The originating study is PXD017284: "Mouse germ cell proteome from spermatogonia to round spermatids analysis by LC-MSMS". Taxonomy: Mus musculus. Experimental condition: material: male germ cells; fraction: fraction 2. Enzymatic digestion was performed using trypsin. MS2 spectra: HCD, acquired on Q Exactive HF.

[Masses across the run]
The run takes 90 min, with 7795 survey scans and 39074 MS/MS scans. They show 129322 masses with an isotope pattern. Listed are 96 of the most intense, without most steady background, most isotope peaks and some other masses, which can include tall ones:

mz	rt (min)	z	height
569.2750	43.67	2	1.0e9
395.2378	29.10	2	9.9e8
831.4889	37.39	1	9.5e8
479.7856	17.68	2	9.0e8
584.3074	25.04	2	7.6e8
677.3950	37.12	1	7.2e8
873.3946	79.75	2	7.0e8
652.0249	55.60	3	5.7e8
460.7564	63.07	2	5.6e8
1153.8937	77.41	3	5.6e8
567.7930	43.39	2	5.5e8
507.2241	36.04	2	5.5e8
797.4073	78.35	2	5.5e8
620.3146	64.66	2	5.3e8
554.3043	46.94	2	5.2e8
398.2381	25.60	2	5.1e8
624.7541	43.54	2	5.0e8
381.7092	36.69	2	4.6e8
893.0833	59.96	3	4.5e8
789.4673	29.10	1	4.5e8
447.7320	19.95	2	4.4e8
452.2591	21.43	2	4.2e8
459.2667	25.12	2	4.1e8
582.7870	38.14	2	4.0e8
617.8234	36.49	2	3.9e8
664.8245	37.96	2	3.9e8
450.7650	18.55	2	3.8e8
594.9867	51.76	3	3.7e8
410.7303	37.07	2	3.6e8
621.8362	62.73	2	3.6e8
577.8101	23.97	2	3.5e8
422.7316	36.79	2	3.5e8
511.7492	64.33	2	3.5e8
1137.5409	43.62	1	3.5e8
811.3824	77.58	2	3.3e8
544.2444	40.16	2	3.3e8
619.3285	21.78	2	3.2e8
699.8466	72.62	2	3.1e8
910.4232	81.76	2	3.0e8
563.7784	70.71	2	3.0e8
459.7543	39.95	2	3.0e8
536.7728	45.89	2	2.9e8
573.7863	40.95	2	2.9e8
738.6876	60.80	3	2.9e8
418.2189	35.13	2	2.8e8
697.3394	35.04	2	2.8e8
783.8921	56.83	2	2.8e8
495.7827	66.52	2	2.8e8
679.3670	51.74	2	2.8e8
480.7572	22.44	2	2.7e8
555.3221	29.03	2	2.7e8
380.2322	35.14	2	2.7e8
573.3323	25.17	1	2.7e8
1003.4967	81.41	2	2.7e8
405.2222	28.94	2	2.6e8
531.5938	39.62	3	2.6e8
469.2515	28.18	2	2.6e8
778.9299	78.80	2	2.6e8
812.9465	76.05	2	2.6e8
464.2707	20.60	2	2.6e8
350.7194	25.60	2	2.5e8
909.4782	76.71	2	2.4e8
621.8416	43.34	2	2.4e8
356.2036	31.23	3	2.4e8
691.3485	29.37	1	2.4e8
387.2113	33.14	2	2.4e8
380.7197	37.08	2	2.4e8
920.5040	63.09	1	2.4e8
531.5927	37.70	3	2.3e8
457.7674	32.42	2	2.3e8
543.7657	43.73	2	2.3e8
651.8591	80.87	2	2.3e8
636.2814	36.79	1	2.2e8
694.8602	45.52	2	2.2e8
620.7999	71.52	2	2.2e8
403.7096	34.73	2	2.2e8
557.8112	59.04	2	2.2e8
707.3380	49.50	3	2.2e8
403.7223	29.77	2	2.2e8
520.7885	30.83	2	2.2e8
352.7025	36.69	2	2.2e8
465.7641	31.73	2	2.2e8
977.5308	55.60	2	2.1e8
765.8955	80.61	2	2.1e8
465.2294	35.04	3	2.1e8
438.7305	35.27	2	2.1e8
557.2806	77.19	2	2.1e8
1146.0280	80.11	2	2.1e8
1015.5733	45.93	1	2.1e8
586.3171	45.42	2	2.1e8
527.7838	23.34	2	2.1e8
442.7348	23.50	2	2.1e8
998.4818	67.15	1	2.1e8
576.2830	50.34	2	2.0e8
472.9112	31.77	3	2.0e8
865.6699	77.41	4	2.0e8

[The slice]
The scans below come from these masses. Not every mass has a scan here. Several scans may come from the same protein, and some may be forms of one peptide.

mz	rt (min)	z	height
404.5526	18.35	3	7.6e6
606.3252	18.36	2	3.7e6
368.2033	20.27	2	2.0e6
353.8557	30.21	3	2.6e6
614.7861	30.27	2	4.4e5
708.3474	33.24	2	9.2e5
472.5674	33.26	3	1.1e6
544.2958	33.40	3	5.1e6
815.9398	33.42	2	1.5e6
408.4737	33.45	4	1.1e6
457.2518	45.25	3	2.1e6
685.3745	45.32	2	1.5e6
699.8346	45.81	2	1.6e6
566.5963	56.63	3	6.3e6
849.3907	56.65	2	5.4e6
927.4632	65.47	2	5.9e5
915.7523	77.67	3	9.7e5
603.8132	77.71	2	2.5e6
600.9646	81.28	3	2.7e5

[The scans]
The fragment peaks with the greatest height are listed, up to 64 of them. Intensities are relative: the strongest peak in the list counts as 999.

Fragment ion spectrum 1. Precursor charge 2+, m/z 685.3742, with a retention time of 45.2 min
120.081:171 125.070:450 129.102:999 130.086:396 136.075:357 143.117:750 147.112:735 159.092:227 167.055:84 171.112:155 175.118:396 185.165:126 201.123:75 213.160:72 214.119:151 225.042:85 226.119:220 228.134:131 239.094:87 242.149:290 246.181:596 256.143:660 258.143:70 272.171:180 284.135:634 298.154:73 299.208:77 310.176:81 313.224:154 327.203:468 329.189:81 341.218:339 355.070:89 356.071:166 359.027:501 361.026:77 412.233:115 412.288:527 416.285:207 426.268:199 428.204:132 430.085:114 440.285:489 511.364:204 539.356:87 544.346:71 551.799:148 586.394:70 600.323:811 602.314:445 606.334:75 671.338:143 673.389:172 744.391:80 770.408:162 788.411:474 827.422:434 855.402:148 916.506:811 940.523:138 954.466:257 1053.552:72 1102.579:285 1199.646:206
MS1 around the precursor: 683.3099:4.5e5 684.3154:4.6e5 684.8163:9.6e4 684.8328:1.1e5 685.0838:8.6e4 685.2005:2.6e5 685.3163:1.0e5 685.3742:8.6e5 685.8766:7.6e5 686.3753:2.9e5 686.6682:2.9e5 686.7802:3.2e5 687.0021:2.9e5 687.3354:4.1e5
Rank 1: GIPWKDEAQVVK [95%]
What each peak is: {"y1-H2O+": 129.102, "y10++": 600.323, "y8+": 916.506, "a2+": 143.117, "y1+": 147.112, "y2+": 246.181, "y7+": 788.411, "internal QVV": 327.203, "y1-NH3+": 130.086, "y9+": 1102.579, "imm. W": 159.092, "y10+": 1199.646, "y6+": 673.389, "y7-H2O+": 770.408, "b2+": 171.112, "y9++": 551.799, "internal PWK": 412.233, "y5+": 544.346}

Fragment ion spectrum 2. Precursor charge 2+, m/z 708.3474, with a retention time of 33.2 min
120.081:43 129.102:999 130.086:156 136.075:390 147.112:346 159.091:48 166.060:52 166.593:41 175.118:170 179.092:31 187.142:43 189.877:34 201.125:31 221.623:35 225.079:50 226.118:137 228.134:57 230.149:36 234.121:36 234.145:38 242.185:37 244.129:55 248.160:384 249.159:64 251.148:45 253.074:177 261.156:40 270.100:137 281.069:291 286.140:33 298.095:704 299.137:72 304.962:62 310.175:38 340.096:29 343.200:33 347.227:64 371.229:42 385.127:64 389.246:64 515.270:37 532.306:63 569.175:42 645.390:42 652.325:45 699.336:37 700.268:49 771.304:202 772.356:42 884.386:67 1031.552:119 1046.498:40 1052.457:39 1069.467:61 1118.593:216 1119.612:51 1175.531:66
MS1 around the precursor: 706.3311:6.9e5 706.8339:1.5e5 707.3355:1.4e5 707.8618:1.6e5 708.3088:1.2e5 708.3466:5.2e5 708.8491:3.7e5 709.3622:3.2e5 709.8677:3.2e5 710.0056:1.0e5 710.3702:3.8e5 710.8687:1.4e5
Rank 1: C(cam)HSSDLALNAVTK [99%]
What each peak is: {"y1-H2O+": 129.102, "b2+": 298.095, "y2+": 248.160, "y1+": 147.112, "y11+": 1118.593, "b7+": 771.304, "y1-NH3+": 130.086, "a2+": 270.100, "b8+": 884.386, "b3+": 385.127, "y3+": 347.227, "y5+": 532.306, "b10+": 1069.467, "internal LN": 228.134, "b6+": 700.268, "b5-H2O+": 569.175, "y6+": 645.390, "p-H2O++": 699.336, "y2-H2O+": 230.149}

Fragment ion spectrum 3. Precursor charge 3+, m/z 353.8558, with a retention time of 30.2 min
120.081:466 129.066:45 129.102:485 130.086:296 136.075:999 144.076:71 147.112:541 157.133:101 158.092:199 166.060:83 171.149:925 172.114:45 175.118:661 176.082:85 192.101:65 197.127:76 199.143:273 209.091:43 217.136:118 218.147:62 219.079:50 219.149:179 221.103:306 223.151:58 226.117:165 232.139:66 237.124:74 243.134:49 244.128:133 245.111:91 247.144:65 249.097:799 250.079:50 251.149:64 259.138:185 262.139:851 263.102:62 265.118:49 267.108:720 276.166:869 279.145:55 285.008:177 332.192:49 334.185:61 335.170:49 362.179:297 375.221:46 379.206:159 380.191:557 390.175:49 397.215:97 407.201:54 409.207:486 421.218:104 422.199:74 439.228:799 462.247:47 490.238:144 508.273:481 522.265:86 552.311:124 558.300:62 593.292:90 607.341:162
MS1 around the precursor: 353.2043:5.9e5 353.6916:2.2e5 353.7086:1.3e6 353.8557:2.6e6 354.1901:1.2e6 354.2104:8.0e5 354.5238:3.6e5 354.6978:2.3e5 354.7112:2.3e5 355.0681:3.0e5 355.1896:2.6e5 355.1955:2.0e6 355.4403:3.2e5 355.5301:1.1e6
Rank 1: EHLQLYTR [99%]
What each peak is: {"imm. Y": 136.075, "y2+": 276.166, "b2-H2O+": 249.097, "y3+": 439.228, "b2+": 267.108, "y1+": 175.118, "b3+": 380.191, "b3-H2O+": 362.179, "y1-NH3+": 158.092, "y2-NH3+": 259.138, "internal HLQ": 379.206, "b4-H2O+": 490.238, "y4+": 552.311, "y3-H2O+": 421.218, "internal YT-CO": 237.124, "y3-NH3+": 422.199, "internal HL": 251.149, "internal YT": 265.118}

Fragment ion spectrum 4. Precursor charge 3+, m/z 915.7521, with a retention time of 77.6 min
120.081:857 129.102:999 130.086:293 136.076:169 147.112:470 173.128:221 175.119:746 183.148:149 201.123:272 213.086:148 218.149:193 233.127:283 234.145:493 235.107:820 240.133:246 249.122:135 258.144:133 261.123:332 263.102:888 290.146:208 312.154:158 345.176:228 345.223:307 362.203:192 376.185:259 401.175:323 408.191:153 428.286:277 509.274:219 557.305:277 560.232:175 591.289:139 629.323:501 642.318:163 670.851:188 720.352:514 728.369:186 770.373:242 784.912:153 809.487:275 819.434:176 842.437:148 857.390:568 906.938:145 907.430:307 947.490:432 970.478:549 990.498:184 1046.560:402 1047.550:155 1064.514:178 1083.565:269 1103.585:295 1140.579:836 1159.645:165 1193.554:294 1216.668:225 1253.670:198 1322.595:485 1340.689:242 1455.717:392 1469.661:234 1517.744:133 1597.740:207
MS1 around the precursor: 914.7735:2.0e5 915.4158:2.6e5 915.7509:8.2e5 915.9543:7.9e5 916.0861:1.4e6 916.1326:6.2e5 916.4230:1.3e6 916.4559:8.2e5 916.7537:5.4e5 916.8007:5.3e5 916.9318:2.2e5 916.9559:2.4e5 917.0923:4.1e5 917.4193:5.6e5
Rank 1: EKPYFPIPEDC(cam)TFIQNVPLEDR and a calcium ion in place of two protons (+37.947 Da), position not fixed by the fragments [40%]
What each peak is: {"imm. F": 120.081, "y1+": 175.119, "y8+": 970.478, "y5+": 629.323, "y3-H2O+": 401.175, "y9+": 1083.565, "b2-H2O+": 240.133, "y2+": 290.146, "internal TFI": 362.203, "imm. Y": 136.076, "internal PYF": 408.191, "y7+": 842.437, "b2+": 258.144}

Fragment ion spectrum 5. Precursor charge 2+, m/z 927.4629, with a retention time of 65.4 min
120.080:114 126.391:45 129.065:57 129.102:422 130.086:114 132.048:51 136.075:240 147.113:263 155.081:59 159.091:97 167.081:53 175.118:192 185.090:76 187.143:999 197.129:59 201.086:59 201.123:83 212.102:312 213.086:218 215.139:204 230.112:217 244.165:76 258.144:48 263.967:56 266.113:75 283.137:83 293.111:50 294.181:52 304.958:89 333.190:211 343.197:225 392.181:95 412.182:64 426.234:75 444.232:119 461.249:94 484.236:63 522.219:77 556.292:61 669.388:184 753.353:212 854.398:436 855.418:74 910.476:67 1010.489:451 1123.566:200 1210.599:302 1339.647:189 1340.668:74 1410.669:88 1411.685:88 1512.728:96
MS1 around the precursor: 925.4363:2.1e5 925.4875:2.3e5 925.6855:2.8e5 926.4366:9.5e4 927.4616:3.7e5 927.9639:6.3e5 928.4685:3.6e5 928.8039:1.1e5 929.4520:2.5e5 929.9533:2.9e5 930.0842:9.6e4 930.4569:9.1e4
Rank 1: TIQTAESLGVTYEQWK [99%]
What each peak is: {"a2+": 187.143, "y8+": 1010.489, "y6+": 854.398, "y1-H2O+": 129.102, "internal QT-H2O": 212.102, "y10+": 1210.599, "y1+": 147.113, "imm. Y": 136.075, "b3+": 343.197, "internal QT": 230.112, "y5+": 753.353, "y2+": 333.190, "b2+": 215.139, "y9+": 1123.566, "y11+": 1339.647, "y1-NH3+": 130.086, "imm. W": 159.091, "y3+": 461.249, "y12+ isotope": 1411.685, "y12+": 1410.669, "internal SL": 201.123, "internal TYEQ": 522.219, "b4-H2O+": 426.234, "internal AE": 201.086, "b2-H2O+": 197.129, "internal YE": 293.111, "internal SLG": 258.144}

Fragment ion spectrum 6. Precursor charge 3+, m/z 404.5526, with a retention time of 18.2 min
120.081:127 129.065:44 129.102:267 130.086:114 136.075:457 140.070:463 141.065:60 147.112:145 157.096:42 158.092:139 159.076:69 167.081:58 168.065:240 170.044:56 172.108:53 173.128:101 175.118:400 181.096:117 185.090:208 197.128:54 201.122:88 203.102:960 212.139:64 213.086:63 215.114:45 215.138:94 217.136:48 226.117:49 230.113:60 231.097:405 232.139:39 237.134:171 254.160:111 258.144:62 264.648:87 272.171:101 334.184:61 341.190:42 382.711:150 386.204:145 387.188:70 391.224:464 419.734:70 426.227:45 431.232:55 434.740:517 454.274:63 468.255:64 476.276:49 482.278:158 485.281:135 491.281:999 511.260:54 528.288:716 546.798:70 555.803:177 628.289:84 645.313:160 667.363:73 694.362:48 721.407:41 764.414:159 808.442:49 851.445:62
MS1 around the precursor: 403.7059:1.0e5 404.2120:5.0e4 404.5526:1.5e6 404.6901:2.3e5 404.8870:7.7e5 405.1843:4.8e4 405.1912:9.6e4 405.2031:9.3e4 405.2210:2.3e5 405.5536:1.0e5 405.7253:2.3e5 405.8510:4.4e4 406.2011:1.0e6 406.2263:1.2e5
Rank 1: TELSPRPGAAGR [99%]
What each peak is: {"y10++": 491.281, "a2+": 203.102, "y6+": 528.288, "y9++": 434.740, "y8++": 391.224, "b2+": 231.097, "y1+": 175.118, "internal SP": 185.090, "y11++": 555.803, "y8-NH3+": 764.414, "y10-H2O++": 482.278, "y8-NH3++": 382.711, "y1-NH3+": 158.092, "internal PR": 254.160, "internal LS-CO": 173.128, "internal LS": 201.122, "y6++": 264.648, "y7-NH3+": 667.363, "y11-H2O++": 546.798, "internal LSPR": 454.274, "b2-H2O+": 213.086, "y9-NH3+": 851.445, "y7-NH3++": 334.184, "internal SP-H2O": 167.081, "y5+": 431.232, "y6-NH3+": 511.260, "internal PGA": 226.117, "y9-NH3++": 426.227, "y2-NH3+": 215.114, "internal GA": 129.065, "internal SP-CO": 157.096, "internal SPR": 341.190, "y2+": 232.139}

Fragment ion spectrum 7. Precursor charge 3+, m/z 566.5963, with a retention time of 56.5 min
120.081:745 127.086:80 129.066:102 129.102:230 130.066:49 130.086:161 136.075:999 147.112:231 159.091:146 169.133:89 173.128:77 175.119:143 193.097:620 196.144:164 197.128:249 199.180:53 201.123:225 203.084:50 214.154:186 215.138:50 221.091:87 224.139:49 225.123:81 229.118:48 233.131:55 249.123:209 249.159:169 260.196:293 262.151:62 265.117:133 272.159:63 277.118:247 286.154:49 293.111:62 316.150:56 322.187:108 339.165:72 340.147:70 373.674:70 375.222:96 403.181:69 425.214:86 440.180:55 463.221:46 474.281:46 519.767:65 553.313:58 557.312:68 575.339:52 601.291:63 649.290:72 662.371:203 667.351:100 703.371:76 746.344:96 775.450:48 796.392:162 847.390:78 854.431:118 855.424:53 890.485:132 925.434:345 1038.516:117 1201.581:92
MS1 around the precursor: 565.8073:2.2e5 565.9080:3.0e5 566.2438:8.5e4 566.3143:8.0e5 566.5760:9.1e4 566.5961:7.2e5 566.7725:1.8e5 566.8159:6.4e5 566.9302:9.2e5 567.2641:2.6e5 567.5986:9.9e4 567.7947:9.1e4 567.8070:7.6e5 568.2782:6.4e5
Rank 1: GYFEYIEENKYSR [99%]
What each peak is: {"imm. Y": 136.075, "imm. F": 120.081, "a2+": 193.097, "y7+": 925.434, "internal FE": 277.118, "internal FE-CO": 249.123, "y6+": 796.392, "y1+": 175.119, "internal EY-CO": 265.117, "y8+": 1038.516, "y5+": 667.351, "y9+": 1201.581, "b2+": 221.091, "y3+": 425.214, "y8++": 519.767, "y9++": 601.291, "internal EY": 293.111, "y2+": 262.151, "y4+": 553.313, "internal YFE": 440.180, "y7++": 463.221}
Probable co-eluting peptide: QIDLSTVDLK (2+), giving y1+ 147.112, y2+ 260.196, y3+ 375.222, y5+ 575.339, y6+ 662.371, y7+ 775.450, y8+ 890.485

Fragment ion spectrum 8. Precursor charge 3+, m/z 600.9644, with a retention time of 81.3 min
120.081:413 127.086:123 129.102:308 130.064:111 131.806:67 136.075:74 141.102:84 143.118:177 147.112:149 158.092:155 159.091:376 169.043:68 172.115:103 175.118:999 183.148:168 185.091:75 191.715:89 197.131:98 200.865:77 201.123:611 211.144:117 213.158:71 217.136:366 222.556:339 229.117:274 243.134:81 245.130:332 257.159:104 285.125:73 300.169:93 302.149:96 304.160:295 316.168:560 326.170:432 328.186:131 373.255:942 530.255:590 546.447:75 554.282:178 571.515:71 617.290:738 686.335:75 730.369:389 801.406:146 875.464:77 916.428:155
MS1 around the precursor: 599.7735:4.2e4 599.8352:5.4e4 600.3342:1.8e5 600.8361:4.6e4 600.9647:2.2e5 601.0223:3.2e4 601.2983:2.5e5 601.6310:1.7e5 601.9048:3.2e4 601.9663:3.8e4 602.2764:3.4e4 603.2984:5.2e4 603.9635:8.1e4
Rank 1: MLAMPLDLDALSPEER [99%]
What each peak is: {"y1+": 175.118, "y5+": 617.290, "internal LS": 201.123, "y4+": 530.255, "b3+": 316.168, "internal PLD": 326.170, "y6+": 730.369, "a2+": 217.136, "b2+": 245.130, "y2+": 304.160, "internal LD": 229.117, "internal PLDLD": 554.282, "internal PL-CO": 183.148, "y8+": 916.428, "y1-NH3+": 158.092, "y7+": 801.406, "internal PL": 211.144, "internal SP": 185.091}

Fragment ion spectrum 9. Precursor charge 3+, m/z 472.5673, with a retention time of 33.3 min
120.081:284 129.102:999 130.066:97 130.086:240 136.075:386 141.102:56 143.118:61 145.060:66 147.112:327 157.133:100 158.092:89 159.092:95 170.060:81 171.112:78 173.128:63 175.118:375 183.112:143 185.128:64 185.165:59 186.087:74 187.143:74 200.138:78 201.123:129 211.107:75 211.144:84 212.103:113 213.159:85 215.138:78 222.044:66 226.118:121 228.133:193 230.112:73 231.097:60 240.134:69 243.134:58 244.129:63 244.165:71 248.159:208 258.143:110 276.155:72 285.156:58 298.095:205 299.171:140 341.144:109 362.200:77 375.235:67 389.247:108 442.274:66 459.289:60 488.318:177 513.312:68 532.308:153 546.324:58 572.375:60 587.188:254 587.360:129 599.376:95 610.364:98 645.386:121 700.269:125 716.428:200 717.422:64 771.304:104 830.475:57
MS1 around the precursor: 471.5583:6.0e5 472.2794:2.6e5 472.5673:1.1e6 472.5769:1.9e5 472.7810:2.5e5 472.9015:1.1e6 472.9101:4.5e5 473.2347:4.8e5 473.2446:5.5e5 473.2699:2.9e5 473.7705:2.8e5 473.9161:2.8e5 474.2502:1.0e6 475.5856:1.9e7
The same neutral mass as scan 2, in a different charge state and at about the same time. Recurring here: scan 2's b2+, b6+, b7+, y1+, y2+, y5+ and y6+.
Rank 1: C(cam)HSSDLALNAVTK [99%]
What each peak is: {"y1-H2O+": 129.102, "y1+": 147.112, "b5+": 587.188, "y1-NH3+": 130.086, "y2+": 248.159, "b2+": 298.095, "y7+": 716.428, "y5+": 532.308, "internal ALN": 299.171, "y4-NH3++": 201.123, "b6+": 700.269, "y6+": 645.386, "y5-NH3++": 258.143, "b7+": 771.304, "internal NAV": 285.156}

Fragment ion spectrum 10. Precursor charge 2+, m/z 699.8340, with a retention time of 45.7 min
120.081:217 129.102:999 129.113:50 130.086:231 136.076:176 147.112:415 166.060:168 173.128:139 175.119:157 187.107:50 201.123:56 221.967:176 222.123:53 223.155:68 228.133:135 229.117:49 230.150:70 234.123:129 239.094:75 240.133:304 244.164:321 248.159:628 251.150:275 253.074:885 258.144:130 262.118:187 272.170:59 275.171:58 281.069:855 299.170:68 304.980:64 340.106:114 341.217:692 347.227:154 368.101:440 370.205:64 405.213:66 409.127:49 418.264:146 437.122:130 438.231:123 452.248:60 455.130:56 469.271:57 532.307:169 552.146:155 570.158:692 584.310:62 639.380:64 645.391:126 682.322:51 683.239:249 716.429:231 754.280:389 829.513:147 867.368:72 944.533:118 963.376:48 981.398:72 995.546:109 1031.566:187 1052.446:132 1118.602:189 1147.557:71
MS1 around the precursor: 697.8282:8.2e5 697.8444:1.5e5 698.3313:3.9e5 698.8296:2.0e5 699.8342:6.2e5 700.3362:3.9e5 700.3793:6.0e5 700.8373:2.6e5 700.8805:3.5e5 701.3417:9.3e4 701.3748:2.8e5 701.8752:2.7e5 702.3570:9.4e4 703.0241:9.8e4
Relative to scan 9, the neutral mass is about 17.03 Da lighter. Shared peaks include scan 9's y1+, y2+, y5+, y6+ and y7+. Moved by the same mass: scan 9's b2+ to 281.069, b5+ to 570.158, b6+ to 683.239, b7+ to 754.280.
Rank 1: C(pyrocam)HSSDLALNAVTK [75%]
What each peak is: {"y1-H2O+": 129.102, "a2+": 253.074, "b2+": 281.069, "b5+": 570.158, "y2+": 248.159, "b3+": 368.101, "y1+": 147.112, "b7+": 754.280, "b6+": 683.239, "y1-NH3+": 130.086, "y7+": 716.429, "y11+": 1118.602, "y10+": 1031.566, "y5+": 532.307, "b5-H2O+": 552.146, "y3+": 347.227, "y8+": 829.513, "y4+": 418.264, "internal VT-CO": 173.128, "internal LN": 228.133, "b10+": 1052.446, "b4-H2O+": 437.122, "y6+": 645.391, "y9+": 944.533, "a3+": 340.106, "b9+": 981.398, "b8+": 867.368, "y2-H2O+": 230.150, "internal ALN": 299.170, "internal ALNA": 370.205, "b4+": 455.130, "internal VT": 201.123, "internal DL": 229.117}

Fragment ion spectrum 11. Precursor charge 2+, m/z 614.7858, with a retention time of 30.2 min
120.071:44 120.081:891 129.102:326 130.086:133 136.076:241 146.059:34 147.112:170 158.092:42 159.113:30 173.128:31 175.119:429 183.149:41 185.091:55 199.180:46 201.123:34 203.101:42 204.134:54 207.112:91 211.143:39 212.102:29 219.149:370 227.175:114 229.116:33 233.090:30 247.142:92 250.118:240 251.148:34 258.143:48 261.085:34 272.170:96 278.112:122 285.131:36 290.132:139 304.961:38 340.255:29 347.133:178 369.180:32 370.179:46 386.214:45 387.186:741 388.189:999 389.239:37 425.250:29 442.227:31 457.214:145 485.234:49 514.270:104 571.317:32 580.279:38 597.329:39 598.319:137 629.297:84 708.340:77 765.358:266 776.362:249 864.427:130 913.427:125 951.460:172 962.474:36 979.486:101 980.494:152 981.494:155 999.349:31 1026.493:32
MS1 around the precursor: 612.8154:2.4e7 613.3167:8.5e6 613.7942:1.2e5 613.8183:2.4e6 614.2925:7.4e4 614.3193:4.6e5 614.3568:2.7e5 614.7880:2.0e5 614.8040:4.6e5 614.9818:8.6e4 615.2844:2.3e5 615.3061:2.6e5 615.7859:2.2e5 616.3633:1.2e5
Rank 1: NYSVGGAAGNYR [99%]
What each peak is: {"y1+": 175.119, "y8+": 765.358, "imm. Y": 136.076, "a2+": 250.118, "b3-H2O+": 347.133, "y10+": 951.460, "y9+": 864.427, "b2+": 278.112, "y7+": 708.340, "y1-NH3+": 158.092, "y5+": 580.279, "b2-NH3+": 261.085}
Probable co-eluting peptide: TTLHFDQPNR (2+), giving b2+ 203.101, y3+ 386.214, y4+ 514.270, y5+ 629.297, y6+ 776.362, y7+ 913.427

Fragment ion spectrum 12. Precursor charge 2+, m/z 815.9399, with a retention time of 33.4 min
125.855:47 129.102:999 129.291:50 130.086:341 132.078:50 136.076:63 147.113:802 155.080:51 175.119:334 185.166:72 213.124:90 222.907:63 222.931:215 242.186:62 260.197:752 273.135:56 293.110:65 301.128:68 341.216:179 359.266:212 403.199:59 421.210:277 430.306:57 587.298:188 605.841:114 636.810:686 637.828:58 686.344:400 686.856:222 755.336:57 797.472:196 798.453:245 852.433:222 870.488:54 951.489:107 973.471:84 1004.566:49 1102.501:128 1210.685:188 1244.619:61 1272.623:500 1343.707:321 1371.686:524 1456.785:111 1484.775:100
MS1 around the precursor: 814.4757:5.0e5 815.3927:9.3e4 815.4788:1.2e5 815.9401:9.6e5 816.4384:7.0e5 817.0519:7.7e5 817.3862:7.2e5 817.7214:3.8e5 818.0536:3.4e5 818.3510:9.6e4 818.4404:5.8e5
Rank 1: KYEPPRSDEVAVLK [99%]
What each peak is: {"y1-H2O+": 129.102, "y1+": 147.113, "y2+": 260.197, "b11++": 636.810, "b12+": 1371.686, "b11+": 1272.623, "b12++": 686.344, "y1-NH3+": 130.086, "b3+": 421.210, "y3+": 359.266, "y11+": 1210.685, "b9+": 1102.501, "y11++": 605.841, "a13+": 1456.785, "b13+": 1484.775, "b8+": 973.471, "internal YE": 293.110, "imm. Y": 136.076, "y2-H2O+": 242.186, "a11+": 1244.619, "b3-H2O+": 403.199, "y4+": 430.306}

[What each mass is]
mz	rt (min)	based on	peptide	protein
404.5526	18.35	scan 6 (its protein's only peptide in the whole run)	TELSPRPGAAGR	Eif2b4 (rests on one peptide)
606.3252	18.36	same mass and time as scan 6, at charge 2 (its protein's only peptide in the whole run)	TELSPRPGAAGR	Eif2b4 (rests on one peptide)
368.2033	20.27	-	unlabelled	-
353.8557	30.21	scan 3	EHLQLYTR	Abca2
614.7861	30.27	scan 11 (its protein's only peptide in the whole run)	NYSVGGAAGNYR	Cep44 (rests on one peptide)
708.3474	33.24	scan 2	C(cam)HSSDLALNAVTK	Ccnh
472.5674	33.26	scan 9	C(cam)HSSDLALNAVTK	Ccnh
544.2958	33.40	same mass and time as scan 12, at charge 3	KYEPPRSDEVAVLK	Ccnh
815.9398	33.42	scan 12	KYEPPRSDEVAVLK	Ccnh
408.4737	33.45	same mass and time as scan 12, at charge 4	KYEPPRSDEVAVLK	Ccnh
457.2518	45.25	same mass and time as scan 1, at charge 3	GIPWKDEAQVVK	Abca2
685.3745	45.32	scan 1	GIPWKDEAQVVK	Abca2
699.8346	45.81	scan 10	C(pyrocam)HSSDLALNAVTK (uncertain)	Ccnh, if the peptide is right
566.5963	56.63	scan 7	GYFEYIEENKYSR	Hnrnpu
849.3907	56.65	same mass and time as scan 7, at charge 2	GYFEYIEENKYSR	Hnrnpu
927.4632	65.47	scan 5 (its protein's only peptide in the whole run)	TIQTAESLGVTYEQWK	Pfkfb2 (rests on one peptide)
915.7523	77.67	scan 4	EKPYFPIPEDC(cam)TFIQNVPLEDR with a calcium ion in place of two protons (+37.947 Da); the site is not settled (only a guess)	Hnrnpu, if the peptide is right
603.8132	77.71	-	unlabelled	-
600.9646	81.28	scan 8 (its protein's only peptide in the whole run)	MLAMPLDLDALSPEER	Mrpl55 (rests on one peptide)

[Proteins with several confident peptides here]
- Scans 1 and 3: 2 peptides of ATP-binding cassette sub-family A member 2 (Abca2, P41234). These scans cover residues 2147-2154 and 2157-2168 of its 2434 residues.
- Scans 2, 9 and 12: 2 peptides of Cyclin-H (Ccnh, Q61458). These scans cover residues 261-274 and 280-292 of its 323 residues. Scan 10 may belong here too.